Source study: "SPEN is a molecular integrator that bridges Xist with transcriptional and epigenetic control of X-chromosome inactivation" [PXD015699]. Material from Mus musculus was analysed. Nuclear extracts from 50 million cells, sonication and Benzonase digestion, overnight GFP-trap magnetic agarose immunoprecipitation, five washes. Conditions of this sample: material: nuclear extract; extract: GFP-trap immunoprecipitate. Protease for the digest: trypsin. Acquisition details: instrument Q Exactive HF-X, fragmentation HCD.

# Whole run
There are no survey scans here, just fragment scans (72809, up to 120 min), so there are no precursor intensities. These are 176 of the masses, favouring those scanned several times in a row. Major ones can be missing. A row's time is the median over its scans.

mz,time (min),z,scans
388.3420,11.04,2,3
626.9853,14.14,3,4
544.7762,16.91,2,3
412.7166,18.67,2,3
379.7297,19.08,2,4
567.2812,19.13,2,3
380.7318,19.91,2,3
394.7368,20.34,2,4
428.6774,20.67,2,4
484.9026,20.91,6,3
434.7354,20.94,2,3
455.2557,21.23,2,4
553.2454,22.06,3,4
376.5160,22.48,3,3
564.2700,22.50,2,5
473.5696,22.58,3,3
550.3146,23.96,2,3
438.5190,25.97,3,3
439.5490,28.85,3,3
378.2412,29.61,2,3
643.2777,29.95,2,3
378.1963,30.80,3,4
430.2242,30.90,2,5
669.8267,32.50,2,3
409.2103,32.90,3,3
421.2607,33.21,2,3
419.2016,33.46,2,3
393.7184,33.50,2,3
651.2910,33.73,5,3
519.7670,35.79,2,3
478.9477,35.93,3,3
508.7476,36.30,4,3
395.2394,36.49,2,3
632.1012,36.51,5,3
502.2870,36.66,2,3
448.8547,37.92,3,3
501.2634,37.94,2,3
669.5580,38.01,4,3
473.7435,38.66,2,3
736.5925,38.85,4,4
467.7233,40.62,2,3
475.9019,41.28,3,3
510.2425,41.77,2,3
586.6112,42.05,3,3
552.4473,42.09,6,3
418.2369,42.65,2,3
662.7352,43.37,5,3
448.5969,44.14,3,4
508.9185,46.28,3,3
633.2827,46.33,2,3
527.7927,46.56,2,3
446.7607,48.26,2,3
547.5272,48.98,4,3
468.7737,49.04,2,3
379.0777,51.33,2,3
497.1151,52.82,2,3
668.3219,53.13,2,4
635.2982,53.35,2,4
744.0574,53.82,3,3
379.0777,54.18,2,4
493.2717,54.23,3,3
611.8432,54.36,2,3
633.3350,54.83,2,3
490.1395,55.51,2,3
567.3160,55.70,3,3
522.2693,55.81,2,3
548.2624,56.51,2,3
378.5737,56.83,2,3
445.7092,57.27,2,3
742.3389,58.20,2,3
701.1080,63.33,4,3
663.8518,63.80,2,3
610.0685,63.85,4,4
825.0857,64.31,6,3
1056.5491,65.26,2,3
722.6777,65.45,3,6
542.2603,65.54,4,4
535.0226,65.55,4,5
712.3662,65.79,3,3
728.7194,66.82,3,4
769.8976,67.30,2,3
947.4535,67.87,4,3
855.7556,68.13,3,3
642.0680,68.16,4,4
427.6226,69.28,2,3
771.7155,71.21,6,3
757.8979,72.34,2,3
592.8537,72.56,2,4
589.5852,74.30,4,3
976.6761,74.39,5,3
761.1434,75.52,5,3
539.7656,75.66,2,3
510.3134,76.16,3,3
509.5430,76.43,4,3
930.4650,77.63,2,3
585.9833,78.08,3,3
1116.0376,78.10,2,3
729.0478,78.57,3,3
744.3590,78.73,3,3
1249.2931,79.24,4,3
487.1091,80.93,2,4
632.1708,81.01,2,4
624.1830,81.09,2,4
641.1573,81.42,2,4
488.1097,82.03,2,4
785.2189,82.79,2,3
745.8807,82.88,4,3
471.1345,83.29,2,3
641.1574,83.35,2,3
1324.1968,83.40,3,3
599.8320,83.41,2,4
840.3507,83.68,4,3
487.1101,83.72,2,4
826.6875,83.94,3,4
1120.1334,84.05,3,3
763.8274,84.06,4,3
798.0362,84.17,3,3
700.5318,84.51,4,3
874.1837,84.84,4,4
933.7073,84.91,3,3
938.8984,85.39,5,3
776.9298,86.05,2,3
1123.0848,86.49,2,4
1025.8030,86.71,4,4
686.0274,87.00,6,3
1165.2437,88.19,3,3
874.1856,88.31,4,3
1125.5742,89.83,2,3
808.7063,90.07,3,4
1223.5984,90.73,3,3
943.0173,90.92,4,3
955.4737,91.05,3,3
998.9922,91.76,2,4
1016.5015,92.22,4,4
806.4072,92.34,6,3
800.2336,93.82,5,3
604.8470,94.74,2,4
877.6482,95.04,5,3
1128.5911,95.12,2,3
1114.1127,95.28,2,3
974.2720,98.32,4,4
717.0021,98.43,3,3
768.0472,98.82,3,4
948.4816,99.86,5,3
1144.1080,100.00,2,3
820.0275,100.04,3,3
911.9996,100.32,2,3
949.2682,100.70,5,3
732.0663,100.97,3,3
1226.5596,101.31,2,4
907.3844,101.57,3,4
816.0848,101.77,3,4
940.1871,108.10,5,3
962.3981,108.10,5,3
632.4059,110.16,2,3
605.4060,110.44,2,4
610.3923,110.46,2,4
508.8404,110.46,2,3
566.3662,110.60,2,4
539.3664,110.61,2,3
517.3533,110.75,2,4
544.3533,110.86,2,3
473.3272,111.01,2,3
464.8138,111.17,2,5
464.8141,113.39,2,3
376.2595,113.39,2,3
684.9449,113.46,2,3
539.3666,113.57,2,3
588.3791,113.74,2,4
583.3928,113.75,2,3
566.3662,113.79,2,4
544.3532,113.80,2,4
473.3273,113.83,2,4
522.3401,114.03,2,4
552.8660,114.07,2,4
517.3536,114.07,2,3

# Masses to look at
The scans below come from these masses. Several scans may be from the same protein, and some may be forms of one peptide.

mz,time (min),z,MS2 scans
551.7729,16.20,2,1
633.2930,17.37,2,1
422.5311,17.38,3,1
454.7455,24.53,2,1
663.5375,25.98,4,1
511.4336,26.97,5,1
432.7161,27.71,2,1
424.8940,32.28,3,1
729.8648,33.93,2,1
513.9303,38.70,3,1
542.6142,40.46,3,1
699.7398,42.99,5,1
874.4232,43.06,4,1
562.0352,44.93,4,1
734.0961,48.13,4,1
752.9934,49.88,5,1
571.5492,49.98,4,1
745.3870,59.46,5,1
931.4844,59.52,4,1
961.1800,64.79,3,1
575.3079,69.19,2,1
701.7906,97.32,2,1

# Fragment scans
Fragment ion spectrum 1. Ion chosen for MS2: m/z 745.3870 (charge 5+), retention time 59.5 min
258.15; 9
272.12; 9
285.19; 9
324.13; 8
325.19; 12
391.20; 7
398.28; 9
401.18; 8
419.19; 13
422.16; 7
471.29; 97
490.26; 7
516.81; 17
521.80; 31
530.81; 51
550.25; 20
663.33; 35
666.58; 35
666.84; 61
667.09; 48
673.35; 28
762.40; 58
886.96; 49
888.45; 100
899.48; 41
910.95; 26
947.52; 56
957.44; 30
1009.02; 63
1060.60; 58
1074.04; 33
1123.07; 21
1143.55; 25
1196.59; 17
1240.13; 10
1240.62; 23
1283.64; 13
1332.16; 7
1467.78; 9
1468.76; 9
Best match: KEEYIVGKLPSSFVEPVHSEPVKDEDALEPQVK
Certainty: near certain
From: A-kinase anchor protein 1, mitochondrial (Akap1, O08715)
Peak labels: 471.29 is y4, 899.48 is y8, 1143.55 is y10 +DE, 1467.78 is y13 +PVK, 910.95 is y16 2+ +HSE, 1009.02 is y18 2+ +PV, 1123.07 is y20 2+ +VE, 1240.13 is y22 2+ +SF, 1283.64 is y23 2+ +S, 1332.16 is y24 2+ +P, 888.45 is y24 3+, 258.15 is b2 +KE, 550.25 is b4 +EY, 663.33 is b5 +I, 762.40 is b6 +V, 947.52 is b8 +GK, 1060.60 is b9 +L, 530.81 is b9 2+, 521.80 is b9-H2O 2+, 272.12 is internal PSS, 285.19 is internal VGK, 325.19 is internal PQV, 398.28 is internal IVGK, 419.19 is internal PSSF, 422.16 is internal EEY, 1240.62 is y22 2+ 13C

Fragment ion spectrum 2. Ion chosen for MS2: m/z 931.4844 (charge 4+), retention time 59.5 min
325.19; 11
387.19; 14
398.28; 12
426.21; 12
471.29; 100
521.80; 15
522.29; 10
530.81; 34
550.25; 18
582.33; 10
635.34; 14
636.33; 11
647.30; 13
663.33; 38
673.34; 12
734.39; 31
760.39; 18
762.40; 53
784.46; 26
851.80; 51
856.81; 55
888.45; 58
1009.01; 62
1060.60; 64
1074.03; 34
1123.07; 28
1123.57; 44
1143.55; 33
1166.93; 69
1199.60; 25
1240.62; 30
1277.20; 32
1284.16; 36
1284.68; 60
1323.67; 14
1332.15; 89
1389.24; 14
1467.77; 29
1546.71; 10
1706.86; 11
Same neutral mass as scan 1, in a different charge state and at about the same time. Shared peaks include scan 1's b9 2+, y4, y10, y13, y18 2+, y20 2+, y24 2+ and y24 3+.
Best match: KEEYIVGKLPSSFVEPVHSEPVKDEDALEPQVK
Certainty: very likely
From: A-kinase anchor protein 1, mitochondrial (Akap1, O08715)
Peak labels: 471.29 is y4, 784.46 is y7 +ALE, 1143.55 is y10 +DED, 636.33 is y11 2+ +K, 1467.77 is y13 +PV, 734.39 is y13 2+, 1009.01 is y18 2+, 1123.07 is y20 2+ +VE, 1332.15 is y24 2+, 888.45 is y24 3+, 387.19 is b3 +KEE, 550.25 is b4 +Y, 663.33 is b5 +I, 762.40 is b6 +V, 1060.60 is b9 +GKL, 530.81 is b9 2+, 582.33 is y5-H2O, 1323.67 is y24-NH3 2+, 521.80 is b9-H2O 2+, 522.29 is b9-NH3 2+, 635.34 is a5, 325.19 is internal PQV, 398.28 is internal IVGK, 647.30 is internal PSSFVE, 1123.57 is y20 2+ 13C

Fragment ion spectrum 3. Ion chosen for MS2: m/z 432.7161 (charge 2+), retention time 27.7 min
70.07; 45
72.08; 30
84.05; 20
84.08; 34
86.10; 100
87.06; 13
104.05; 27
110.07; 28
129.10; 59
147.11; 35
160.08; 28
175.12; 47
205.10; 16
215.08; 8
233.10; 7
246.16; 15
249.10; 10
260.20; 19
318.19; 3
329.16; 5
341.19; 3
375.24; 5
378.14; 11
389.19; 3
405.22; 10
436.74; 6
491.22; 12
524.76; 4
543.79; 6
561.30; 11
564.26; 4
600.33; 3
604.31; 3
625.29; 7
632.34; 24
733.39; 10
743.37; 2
Best match: MTAGELSR
Certainty: very likely
From: SUN domain-containing protein 1 (Sun1, Q9D666)
Peak labels: 175.12 is y1 +R, 375.24 is y3 +LS, 561.30 is y5 +GE, 632.34 is y6 +A, 733.39 is y7 +T, 233.10 is b2 +MT, 215.08 is b2-H2O, 205.10 is a2, 84.05 is immonium E-H2O, 86.10 is immonium L/I, 104.05 is immonium M

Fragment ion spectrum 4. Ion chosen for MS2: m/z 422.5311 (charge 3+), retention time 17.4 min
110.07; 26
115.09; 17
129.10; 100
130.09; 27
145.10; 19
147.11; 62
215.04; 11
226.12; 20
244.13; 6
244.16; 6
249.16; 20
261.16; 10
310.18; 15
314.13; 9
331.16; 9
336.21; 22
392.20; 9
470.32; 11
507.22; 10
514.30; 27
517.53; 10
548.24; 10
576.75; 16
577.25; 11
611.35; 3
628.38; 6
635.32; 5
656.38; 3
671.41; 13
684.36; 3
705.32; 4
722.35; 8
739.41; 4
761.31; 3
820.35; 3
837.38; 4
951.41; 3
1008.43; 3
Best match: LGSGNDSKDMNK
Certainty: near certain
From: Inactive histone-lysine N-methyltransferase 2E (Kmt2e, Q3UG20)
Peak labels: 147.11 is y1 +K, 261.16 is y2 +N, 392.20 is y3 +M, 507.22 is y4 +D, 635.32 is y5 +K, 722.35 is y6 +S, 837.38 is y7 +D, 951.41 is y8 +N, 1008.43 is y9 +G, 548.24 is y10 2+ +S, 576.75 is y11 2+ +G, 129.10 is y1-H2O, 130.09 is y1-NH3, 244.13 is y2-NH3, 705.32 is y6-NH3, 820.35 is y7-NH3, 331.16 is internal DSK

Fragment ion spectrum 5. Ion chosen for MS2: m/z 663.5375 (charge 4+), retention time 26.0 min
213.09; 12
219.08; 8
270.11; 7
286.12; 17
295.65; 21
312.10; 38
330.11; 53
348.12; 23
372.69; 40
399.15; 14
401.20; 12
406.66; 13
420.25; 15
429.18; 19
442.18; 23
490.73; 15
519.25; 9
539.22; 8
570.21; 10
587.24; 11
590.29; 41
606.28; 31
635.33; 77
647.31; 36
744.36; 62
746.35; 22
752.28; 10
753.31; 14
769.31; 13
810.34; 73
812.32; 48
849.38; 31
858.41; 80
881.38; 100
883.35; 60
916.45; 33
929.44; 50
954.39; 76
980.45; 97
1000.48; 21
Best match: ASHGEGSGEAAPDGEGNQAAGGPGPGSSSR
Certainty: very likely
From: Flt3-interacting zinc finger protein 1 (Fiz1, Q9WTJ4)
Peak labels: 590.29 is y6, 295.65 is y6 2+, 647.31 is y7 +G, 744.36 is y8 +P, 372.69 is y8 2+, 401.20 is y9 2+ +G, 858.41 is y10 +G, 929.44 is y11 +A, 1000.48 is y12 +A, 849.38 is y19 2+, 539.22 is b6, 812.32 is b9 +SGE, 406.66 is b9 2+, 883.35 is b10 +A, 442.18 is b10 2+, 954.39 is b11 +A, 213.09 is internal PD, 270.11 is internal PDG, 399.15 is internal PDGE, 570.21 is internal PDGEGN

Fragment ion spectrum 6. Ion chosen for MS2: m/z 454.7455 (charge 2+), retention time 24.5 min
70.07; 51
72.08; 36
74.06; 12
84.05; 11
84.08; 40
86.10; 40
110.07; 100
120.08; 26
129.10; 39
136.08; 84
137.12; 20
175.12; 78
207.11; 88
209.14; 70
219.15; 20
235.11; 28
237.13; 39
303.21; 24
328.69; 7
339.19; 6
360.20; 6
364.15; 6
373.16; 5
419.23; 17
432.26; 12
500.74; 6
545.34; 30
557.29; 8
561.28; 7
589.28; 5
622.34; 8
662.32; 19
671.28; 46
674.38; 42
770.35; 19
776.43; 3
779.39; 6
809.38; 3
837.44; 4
Best match: AYELEKR
Certainty: likely
Alternative assignments: AYEIEKR [long shot]
The I/L forms fit the peaks equally well.
From: FMR1-interacting protein NUFIP2 (Nufip2, Q5F2E7) (or a close relative)
Peak labels, assuming the first: 175.12 is y1 +R, 303.21 is y2 +K, 432.26 is y3 +E, 545.34 is y4 +L, 674.38 is y5 +E, 837.44 is y6 +Y, 419.23 is y6 2+, 235.11 is b2 +AY, 364.15 is b3 +E, 328.69 is y5-H2O 2+, 207.11 is a2, 84.05 is immonium E-H2O, 84.08 is immonium K-NH3, 86.10 is immonium L/I, 136.08 is immonium Y

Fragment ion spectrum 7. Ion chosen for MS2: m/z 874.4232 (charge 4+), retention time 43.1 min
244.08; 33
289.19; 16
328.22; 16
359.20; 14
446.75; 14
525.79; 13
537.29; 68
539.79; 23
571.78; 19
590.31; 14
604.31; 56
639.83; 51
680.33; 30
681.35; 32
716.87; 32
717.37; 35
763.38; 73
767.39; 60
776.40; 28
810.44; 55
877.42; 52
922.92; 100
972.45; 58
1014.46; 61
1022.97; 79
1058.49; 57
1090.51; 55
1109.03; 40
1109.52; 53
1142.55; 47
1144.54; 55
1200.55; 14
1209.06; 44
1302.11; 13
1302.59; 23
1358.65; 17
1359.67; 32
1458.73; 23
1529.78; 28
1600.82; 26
Best match: ILTKPDSHWEATATVSEADNSVHQNPEPQHR
Certainty: very likely
From: Inactive histone-lysine N-methyltransferase 2E (Kmt2e, Q3UG20)
Peak labels: 537.29 is y4, 763.38 is y6 +PE, 877.42 is y7 +N, 1142.55 is y9 +HQ, 571.78 is y9 2+, 922.92 is y16 2+, 972.45 is y17 2+ +V, 1022.97 is y18 2+ +T, 1058.49 is y19 2+ +A, 1109.03 is y20 2+ +T, 1144.54 is y21 2+ +A, 1209.06 is y22 2+ +E, 1302.11 is y23 2+ +W, 328.22 is b3 +ILT, 446.75 is b8 2+, 539.79 is b9 2+ +W, 604.31 is b10 2+ +E, 639.83 is b11 2+ +A, 776.40 is b14 2+ +TAT, 1014.46 is y18-NH3 2+, 1200.55 is y22-NH3 2+, 681.35 is b12-H2O 2+, 716.87 is b13-H2O 2+, 717.37 is b13-NH3 2+, 767.39 is b14-H2O 2+

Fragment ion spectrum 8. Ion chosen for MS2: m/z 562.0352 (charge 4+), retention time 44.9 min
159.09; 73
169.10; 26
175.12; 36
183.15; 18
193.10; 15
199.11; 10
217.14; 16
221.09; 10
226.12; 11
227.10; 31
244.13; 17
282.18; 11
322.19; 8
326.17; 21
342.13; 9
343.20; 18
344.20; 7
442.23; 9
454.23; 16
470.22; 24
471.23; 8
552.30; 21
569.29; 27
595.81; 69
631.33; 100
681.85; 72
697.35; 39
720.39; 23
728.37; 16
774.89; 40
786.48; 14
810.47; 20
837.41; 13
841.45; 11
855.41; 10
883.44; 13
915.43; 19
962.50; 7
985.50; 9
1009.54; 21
Best match: KDPEVQWTASTSVEQVRER
Certainty: near certain
From: Inactive histone-lysine N-methyltransferase 2E (Kmt2e, Q3UG20)
Peak labels: 175.12 is y1 +R, 344.20 is y5 2+, 552.30 is y9 2+, 595.81 is y10 2+ +S, 631.33 is y11 2+ +A, 681.85 is y12 2+ +T, 774.89 is y13 2+ +W, 244.13 is b2 +KD, 470.22 is b4 +PE, 569.29 is b5 +V, 697.35 is b6 +Q, 883.44 is b7 +W, 985.50 is y8-NH3, 226.12 is b2-H2O, 227.10 is b2-NH3, 962.50 is b17-H2O 2+, 442.23 is a4, 326.17 is internal PEV, 342.13 is internal DPE, 454.23 is internal PEVQ, 159.09 is immonium W

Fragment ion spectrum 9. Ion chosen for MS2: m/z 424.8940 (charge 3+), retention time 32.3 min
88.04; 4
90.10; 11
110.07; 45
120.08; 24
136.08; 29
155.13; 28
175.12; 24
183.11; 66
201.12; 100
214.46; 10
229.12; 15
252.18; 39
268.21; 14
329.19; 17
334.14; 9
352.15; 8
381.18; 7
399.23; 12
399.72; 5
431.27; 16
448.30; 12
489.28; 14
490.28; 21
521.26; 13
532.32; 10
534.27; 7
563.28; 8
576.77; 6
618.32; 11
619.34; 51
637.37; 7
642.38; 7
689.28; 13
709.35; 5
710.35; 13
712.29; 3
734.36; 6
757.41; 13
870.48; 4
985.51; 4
Best match: ISSDLDGHPVPK(+8.01)
Certainty: near certain
From: Transketolase (Tkt, P40142)
Peak labels: 155.13 is y1 +K(+8.01), 252.18 is y2 +P, 448.30 is y4 +PV, 642.38 is y6 +GH, 757.41 is y7 +D, 870.48 is y8 +L, 985.51 is y9 +D, 201.12 is b2 +IS, 431.27 is y4-NH3, 183.11 is b2-H2O, 229.12 is internal DL, 88.04 is immonium D, 110.07 is immonium H

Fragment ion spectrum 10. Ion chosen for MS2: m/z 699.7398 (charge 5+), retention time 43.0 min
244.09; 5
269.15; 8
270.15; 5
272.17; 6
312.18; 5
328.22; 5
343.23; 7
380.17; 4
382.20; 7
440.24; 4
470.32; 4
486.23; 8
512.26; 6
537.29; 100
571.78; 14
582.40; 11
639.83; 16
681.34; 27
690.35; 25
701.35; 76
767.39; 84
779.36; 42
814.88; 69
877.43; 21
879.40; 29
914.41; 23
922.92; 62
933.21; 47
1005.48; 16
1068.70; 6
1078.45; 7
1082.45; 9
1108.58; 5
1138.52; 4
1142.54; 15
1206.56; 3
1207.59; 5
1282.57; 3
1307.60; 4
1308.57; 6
The same neutral mass as scan 7, in a different charge state and at about the same time. Recurring here: scan 7's b3, b11 2+, y4, y7, y9, y9 2+ and y16 2+.
Best match: ILTKPDSHWEATATVSEADNSVHQNPEPQHR
Certainty: near certain
From: Inactive histone-lysine N-methyltransferase 2E (Kmt2e, Q3UG20)
Peak labels: 312.18 is y2 +HR, 440.24 is y3 +Q, 537.29 is y4 +P, 269.15 is y4 2+, 382.20 is y6 2+ +PE, 877.43 is y7 +N, 1005.48 is y8 +Q, 1142.54 is y9 +H, 571.78 is y9 2+, 779.36 is y13 2+, 814.88 is y14 2+ +A, 879.40 is y15 2+ +E, 922.92 is y16 2+ +S, 328.22 is b3 +ILT, 639.83 is b11 2+, 690.35 is b12 2+ +T, 914.41 is y16-NH3 2+, 681.34 is b12-H2O 2+, 767.39 is b14-H2O 2+, 343.23 is internal LTK, 380.17 is internal HQN

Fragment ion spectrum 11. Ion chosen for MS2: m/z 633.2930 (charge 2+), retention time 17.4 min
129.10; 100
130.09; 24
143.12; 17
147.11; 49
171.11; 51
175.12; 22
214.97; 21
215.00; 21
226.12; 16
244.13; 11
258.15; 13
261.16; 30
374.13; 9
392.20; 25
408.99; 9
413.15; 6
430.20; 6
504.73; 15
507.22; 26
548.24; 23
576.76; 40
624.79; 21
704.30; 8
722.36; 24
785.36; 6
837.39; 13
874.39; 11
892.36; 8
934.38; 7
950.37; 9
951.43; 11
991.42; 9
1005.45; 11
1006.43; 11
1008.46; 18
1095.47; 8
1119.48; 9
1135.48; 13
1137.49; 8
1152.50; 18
Same neutral mass as scan 4, in a different charge state and at about the same time. Shared peaks include that scan's y1, y2, y3, y4, y6, y7, y10 2+ and y11 2+.
Best match: LGSGNDSKDMNK
Certainty: near certain
From: Inactive histone-lysine N-methyltransferase 2E (Kmt2e, Q3UG20)
Peak labels: 147.11 is y1 +K, 261.16 is y2 +N, 392.20 is y3 +M, 507.22 is y4 +D, 722.36 is y6 +SK, 837.39 is y7 +D, 951.43 is y8 +N, 1008.46 is y9 +G, 504.73 is y9 2+, 1095.47 is y10 +S, 548.24 is y10 2+, 1152.50 is y11 +G, 576.76 is y11 2+, 171.11 is b2 +LG, 258.15 is b3 +S, 874.39 is b9, 1005.45 is b10 +M, 1119.48 is b11 +N, 129.10 is y1-H2O, 130.09 is y1-NH3, 244.13 is y2-NH3, 991.42 is y9-NH3, 1135.48 is y11-NH3, 143.12 is a2, 624.79 is p-NH3 2+, 374.13 is internal SGND

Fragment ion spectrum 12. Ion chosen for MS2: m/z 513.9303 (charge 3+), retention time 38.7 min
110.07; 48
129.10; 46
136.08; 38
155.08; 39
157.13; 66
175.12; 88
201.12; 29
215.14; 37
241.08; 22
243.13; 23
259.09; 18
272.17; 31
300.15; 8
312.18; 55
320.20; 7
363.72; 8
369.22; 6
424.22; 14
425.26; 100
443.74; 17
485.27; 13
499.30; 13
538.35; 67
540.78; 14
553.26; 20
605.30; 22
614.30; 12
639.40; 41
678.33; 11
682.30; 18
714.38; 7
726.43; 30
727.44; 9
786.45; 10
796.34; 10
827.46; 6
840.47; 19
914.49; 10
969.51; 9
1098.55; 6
Best match: QALEEENSTILHR
Certainty: near certain
From: Inactive histone-lysine N-methyltransferase 2E (Kmt2e, Q3UG20)
Peak labels: 175.12 is y1 +R, 312.18 is y2 +H, 425.26 is y3 +L, 538.35 is y4 +I, 639.40 is y5 +T, 320.20 is y5 2+, 726.43 is y6 +S, 363.72 is y6 2+, 840.47 is y7 +N, 969.51 is y8 +E, 1098.55 is y9 +E, 614.30 is y10 2+ +E, 540.78 is y9-H2O 2+, 605.30 is y10-H2O 2+, 424.22 is b4-H2O, 553.26 is b5-H2O, 682.30 is b6-H2O, 796.34 is b7-H2O, 215.14 is internal TI, 241.08 is internal EE-H2O, 243.13 is internal LE, 259.09 is internal EE, 110.07 is immonium H

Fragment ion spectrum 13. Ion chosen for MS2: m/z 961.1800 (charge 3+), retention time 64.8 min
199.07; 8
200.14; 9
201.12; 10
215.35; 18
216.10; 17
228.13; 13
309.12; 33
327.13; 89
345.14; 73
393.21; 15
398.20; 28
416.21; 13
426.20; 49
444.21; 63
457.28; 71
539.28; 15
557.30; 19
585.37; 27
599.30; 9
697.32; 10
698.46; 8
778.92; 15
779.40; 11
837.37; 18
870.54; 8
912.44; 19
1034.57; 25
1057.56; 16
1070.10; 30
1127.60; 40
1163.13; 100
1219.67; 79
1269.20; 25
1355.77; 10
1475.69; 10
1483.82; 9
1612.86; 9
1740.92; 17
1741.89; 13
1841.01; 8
Best match: ESQVIADAEVVQEQVKEETAIKPAAAK
Certainty: near certain
From: Inactive histone-lysine N-methyltransferase 2E (Kmt2e, Q3UG20)
Peak labels: 457.28 is y5, 585.37 is y6 +K, 698.46 is y7 +I, 870.54 is y9 +TA, 1355.77 is y13, 1483.82 is y14 +Q, 1740.92 is y16 +QE, 1034.57 is y19 2+ +EVV, 1070.10 is y20 2+ +A, 1127.60 is y21 2+ +D, 1163.13 is y22 2+ +A, 1219.67 is y23 2+ +I, 1269.20 is y24 2+ +V, 345.14 is b3 +ESQ, 444.21 is b4 +V, 557.30 is b5 +I, 200.14 is y2-H2O, 201.12 is y2-NH3, 199.07 is b2-H2O, 327.13 is b3-H2O, 426.20 is b4-H2O, 539.28 is b5-H2O, 416.21 is a4, 216.10 is internal SQ, 228.13 is internal QV

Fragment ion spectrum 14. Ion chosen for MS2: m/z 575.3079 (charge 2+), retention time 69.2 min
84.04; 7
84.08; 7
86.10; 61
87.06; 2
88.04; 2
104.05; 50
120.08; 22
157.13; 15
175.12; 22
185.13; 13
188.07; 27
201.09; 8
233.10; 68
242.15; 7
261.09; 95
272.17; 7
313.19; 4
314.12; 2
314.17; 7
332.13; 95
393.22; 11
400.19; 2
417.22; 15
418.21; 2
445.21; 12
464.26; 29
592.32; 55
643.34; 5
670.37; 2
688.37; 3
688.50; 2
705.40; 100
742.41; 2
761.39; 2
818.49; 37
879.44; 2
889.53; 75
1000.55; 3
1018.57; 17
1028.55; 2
Best match: MEAILQAFAR
Certainty: near certain
From: Inactive histone-lysine N-methyltransferase 2E (Kmt2e, Q3UG20)
Peak labels: 175.12 is y1 +R, 393.22 is y3 +FA, 464.26 is y4 +A, 592.32 is y5 +Q, 705.40 is y6 +L, 818.49 is y7 +I, 889.53 is y8 +A, 1018.57 is y9 +E, 261.09 is b2 +ME, 332.13 is b3 +A, 445.21 is b4 +I, 688.37 is y6-NH3, 1000.55 is y9-H2O, 314.12 is b3-H2O, 233.10 is a2, 417.22 is a4, 157.13 is internal AI-CO, 185.13 is internal AI, 201.09 is internal EA, 242.15 is internal LQ, 313.19 is internal LQA, 314.17 is internal EAI, 84.04 is immonium E-H2O, 86.10 is immonium L/I, 104.05 is immonium M, 120.08 is immonium F

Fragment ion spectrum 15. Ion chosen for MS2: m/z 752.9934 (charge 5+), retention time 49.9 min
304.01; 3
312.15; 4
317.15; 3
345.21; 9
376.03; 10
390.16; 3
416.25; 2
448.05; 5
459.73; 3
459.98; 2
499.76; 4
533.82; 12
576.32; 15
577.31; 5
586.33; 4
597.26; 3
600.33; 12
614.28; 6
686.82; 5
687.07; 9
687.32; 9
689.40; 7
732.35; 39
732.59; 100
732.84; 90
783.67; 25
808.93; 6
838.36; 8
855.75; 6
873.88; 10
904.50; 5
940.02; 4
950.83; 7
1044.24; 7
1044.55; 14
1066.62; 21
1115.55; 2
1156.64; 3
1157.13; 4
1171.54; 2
Best match: QLSSNTPALSQNHAPQAHALSANDQLPQKLPSAPTK
Certainty: toss-up
From: Inactive histone-lysine N-methyltransferase 2E (Kmt2e, Q3UG20), if the peptide is right
Peak labels: 345.21 is y3 +PTK, 416.25 is y4 +A, 600.33 is y6 +PS, 1066.62 is y10, 533.82 is y10 2+, 904.50 is y17 2+, 940.02 is y18 2+ +A, 1156.64 is y22 2+, 1044.24 is y30 3+, 312.15 is b3-NH3, 614.28 is b6-NH3

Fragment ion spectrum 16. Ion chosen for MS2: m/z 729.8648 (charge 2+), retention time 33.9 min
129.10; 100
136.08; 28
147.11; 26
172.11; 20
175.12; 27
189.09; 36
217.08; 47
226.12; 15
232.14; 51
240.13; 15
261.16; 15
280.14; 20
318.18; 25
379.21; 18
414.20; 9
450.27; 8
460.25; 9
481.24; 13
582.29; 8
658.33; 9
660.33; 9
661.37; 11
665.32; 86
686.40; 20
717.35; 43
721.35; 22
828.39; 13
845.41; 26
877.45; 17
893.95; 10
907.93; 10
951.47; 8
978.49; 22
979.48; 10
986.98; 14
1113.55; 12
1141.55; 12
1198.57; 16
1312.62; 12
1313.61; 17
Best match: VREYLSETYGNK
Certainty: near certain
From: Transcription factor EB (Tfeb, Q9R210)
Peak labels: 147.11 is y1 +K, 261.16 is y2 +N, 318.18 is y3 +G, 481.24 is y4 +Y, 582.29 is y5 +T, 661.37 is b5, 978.49 is b8 +SET, 1141.55 is b9 +Y, 1198.57 is b10 +G, 1312.62 is b11 +N, 129.10 is y1-H2O, 1113.55 is a9, 721.35 is p-NH3 2+, 136.08 is immonium Y
Probable co-eluting peptide: SEADAEKNLEEKQGAEIDGR, charge 3, m/z 730.35; its peaks: 175.12 is y1, 217.08 is b2, 232.14 is y2, 460.25 is y4, 660.33 is y6, 717.35 is y7, 845.41 is y8

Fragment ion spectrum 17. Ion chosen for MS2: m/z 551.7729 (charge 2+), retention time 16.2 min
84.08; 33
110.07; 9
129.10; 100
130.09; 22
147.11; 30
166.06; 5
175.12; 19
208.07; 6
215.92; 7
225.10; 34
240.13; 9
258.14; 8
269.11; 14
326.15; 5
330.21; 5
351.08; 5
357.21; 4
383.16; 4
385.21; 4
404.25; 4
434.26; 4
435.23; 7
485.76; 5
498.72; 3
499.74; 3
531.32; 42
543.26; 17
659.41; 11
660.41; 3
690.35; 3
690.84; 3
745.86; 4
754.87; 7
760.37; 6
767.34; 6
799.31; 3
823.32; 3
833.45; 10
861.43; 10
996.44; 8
Best match: SHTGERPYR
Certainty: near certain
From: Flt3-interacting zinc finger protein 1 (Fiz1, Q9WTJ4) (or a close relative)
Peak labels: 175.12 is y1 +R, 435.23 is y3 +PY, 225.10 is b2 +SH, 326.15 is b3 +T, 383.16 is b4 +G, 760.37 is y6-NH3, 861.43 is y7-NH3, 499.74 is y8-NH3 2+, 543.26 is p-NH3 2+, 110.07 is immonium H

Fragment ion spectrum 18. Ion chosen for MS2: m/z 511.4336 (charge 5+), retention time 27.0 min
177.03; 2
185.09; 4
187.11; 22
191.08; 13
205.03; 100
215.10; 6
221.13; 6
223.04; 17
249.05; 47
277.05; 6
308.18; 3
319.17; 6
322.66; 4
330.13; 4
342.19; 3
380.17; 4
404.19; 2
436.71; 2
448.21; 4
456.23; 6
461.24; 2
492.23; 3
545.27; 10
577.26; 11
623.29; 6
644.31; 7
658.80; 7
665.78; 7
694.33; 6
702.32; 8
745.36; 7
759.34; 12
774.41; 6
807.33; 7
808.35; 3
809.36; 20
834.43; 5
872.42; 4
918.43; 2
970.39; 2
Best match: SMETPAHDRTEPSNQLDSTHSGR
Certainty: very likely
From: Inactive histone-lysine N-methyltransferase 2E (Kmt2e, Q3UG20)
Peak labels: 319.17 is y3 +SGR, 456.23 is y4 +H, 644.31 is y6 +ST, 322.66 is y6 2+, 759.34 is y7 +D, 380.17 is y7 2+, 872.42 is y8 +L, 436.71 is y8 2+, 702.32 is y19 3+, 492.23 is y9-NH3 2+, 191.08 is a2

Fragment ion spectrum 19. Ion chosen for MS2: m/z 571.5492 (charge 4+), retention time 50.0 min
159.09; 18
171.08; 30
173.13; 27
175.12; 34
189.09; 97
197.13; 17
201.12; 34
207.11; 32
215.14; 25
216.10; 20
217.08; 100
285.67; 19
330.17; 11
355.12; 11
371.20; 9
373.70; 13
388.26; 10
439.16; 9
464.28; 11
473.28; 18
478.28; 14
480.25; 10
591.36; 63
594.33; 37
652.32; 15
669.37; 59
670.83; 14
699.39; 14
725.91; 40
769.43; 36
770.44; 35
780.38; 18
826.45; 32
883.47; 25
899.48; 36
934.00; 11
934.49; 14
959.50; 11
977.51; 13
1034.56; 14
Best match: SELSTNNSLFRPPVESHIQK
Certainty: near certain
From: Inactive histone-lysine N-methyltransferase 2E (Kmt2e, Q3UG20)
Peak labels: 388.26 is y3 +IQK, 371.20 is y6 2+ +ESH, 1034.56 is y9 +PPV, 669.37 is y11 2+ +FR, 725.91 is y12 2+ +L, 769.43 is y13 2+ +S, 826.45 is y14 2+ +N, 883.47 is y15 2+ +N, 934.00 is y16 2+ +T, 977.51 is y17 2+ +S, 217.08 is b2 +SE, 330.17 is b3 +L, 594.33 is y5-H2O, 189.09 is a2, 173.13 is internal LS-CO, 197.13 is internal PV, 201.12 is internal LS, 216.10 is internal TN, 934.49 is y16 2+ 13C

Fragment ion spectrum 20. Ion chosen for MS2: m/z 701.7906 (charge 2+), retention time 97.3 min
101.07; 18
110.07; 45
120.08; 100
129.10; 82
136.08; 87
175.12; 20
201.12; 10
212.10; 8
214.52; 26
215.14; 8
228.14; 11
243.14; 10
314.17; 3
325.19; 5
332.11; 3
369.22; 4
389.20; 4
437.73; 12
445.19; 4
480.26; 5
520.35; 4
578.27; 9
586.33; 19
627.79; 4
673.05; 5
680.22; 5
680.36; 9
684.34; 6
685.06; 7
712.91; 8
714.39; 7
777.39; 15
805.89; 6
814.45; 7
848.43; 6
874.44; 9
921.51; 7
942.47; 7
Best match: no reliable match

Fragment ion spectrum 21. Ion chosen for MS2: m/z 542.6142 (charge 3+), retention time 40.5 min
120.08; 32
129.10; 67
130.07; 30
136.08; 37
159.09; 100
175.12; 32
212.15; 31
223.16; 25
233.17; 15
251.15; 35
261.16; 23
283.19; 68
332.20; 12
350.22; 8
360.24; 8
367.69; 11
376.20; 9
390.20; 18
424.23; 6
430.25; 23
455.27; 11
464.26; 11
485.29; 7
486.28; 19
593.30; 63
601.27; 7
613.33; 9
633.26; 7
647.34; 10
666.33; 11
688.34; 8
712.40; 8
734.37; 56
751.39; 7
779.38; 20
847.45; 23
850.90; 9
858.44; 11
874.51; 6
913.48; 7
Best match: HLVNEWLSEKNEK
Certainty: near certain
From: Inactive histone-lysine N-methyltransferase 2E (Kmt2e, Q3UG20)
Peak labels: 390.20 is y3 +NEK, 647.34 is y5 +EK, 734.37 is y6 +S, 367.69 is y6 2+, 847.45 is y7 +L, 424.23 is y7 2+, 688.34 is y11 2+, 251.15 is b2 +HL, 350.22 is b3 +V, 464.26 is b4 +N, 593.30 is b5 +E, 779.38 is b6 +W, 129.10 is y1-H2O, 223.16 is a2, 751.39 is a6, 159.09 is immonium W

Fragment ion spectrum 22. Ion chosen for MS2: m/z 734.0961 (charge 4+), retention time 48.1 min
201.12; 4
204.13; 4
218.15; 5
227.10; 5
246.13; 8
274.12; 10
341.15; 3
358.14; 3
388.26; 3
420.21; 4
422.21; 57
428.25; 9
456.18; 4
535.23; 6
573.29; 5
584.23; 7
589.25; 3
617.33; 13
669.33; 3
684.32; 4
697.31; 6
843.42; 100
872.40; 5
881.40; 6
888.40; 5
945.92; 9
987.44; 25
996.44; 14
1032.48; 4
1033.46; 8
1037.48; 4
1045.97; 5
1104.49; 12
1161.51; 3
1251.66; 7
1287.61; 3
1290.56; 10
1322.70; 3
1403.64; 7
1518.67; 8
Best match: GSSNTSDRDLAGELDKDETVPENDQIK
Certainty: near certain
From: A-kinase anchor protein 1, mitochondrial (Akap1, O08715)
Peak labels: 388.26 is y3 +QIK, 617.33 is y5 +ND, 843.42 is y7 +PE, 422.21 is y7 2+, 1287.61 is y11, 1033.46 is b10, 1104.49 is b11 +A, 1161.51 is b12 +G, 1290.56 is b13 +E, 1403.64 is b14 +L, 1518.67 is b15 +D, 881.40 is b17 2+ +KD, 945.92 is b18 2+ +E, 996.44 is b19 2+ +T, 1045.97 is b20 2+ +V, 872.40 is b17-H2O 2+, 987.44 is b19-H2O 2+, 1037.48 is b20-NH3 2+, 201.12 is internal TV, 227.10 is internal PE, 341.15 is internal PEN, 584.23 is internal PENDQ, 697.31 is internal PENDQI

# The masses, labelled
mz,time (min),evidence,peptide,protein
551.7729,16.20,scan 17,SHTGERPYR,Fiz1 (or a close relative)
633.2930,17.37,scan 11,LGSGNDSKDMNK,Kmt2e
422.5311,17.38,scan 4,LGSGNDSKDMNK,Kmt2e
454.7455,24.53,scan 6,AYELEKR (I or L uncertain),Nufip2 (or a close relative)
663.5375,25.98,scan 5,ASHGEGSGEAAPDGEGNQAAGGPGPGSSSR,Fiz1
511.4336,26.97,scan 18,SMETPAHDRTEPSNQLDSTHSGR,Kmt2e
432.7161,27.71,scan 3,MTAGELSR,Sun1
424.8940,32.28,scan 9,ISSDLDGHPVPK(+8.01),Tkt
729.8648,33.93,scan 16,VREYLSETYGNK,Tfeb
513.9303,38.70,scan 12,QALEEENSTILHR,Kmt2e
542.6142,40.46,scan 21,HLVNEWLSEKNEK,Kmt2e
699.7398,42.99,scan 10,ILTKPDSHWEATATVSEADNSVHQNPEPQHR,Kmt2e
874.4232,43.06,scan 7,ILTKPDSHWEATATVSEADNSVHQNPEPQHR,Kmt2e
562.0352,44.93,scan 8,KDPEVQWTASTSVEQVRER,Kmt2e
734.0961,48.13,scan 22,GSSNTSDRDLAGELDKDETVPENDQIK,Akap1
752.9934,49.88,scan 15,QLSSNTPALSQNHAPQAHALSANDQLPQKLPSAPTK (uncertain),"Kmt2e, if the peptide is right"
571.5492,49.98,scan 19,SELSTNNSLFRPPVESHIQK,Kmt2e
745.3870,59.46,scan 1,KEEYIVGKLPSSFVEPVHSEPVKDEDALEPQVK,Akap1
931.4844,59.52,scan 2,KEEYIVGKLPSSFVEPVHSEPVKDEDALEPQVK,Akap1
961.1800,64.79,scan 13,ESQVIADAEVVQEQVKEETAIKPAAAK,Kmt2e
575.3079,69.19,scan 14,MEAILQAFAR,Kmt2e
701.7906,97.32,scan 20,unassigned,-

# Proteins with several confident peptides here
- Scans 1, 2 and 22: 2 peptides of A-kinase anchor protein 1, mitochondrial (Akap1, O08715). These scans cover residues 248-307 of its 857 residues.
- Scans 4, 7, 8, 10, 11, 12, 13, 14, 18, 19 and 21: 9 peptides of Inactive histone-lysine N-methyltransferase 2E (Kmt2e, Q3UG20). These scans cover residues 307-338, 581-590, 618-644, 733-745, 822-834, 1038-1060, 1255-1273 and 1377-1407 of its 1868 residues. Scan 15 may belong here too.
- Scans 5 and 17: 2 peptides of Flt3-interacting zinc finger protein 1 (Fiz1, Q9WTJ4). These scans cover residues 78-86 and 384-413 of its 500 residues. 1 of the peptides could also come from a close relative.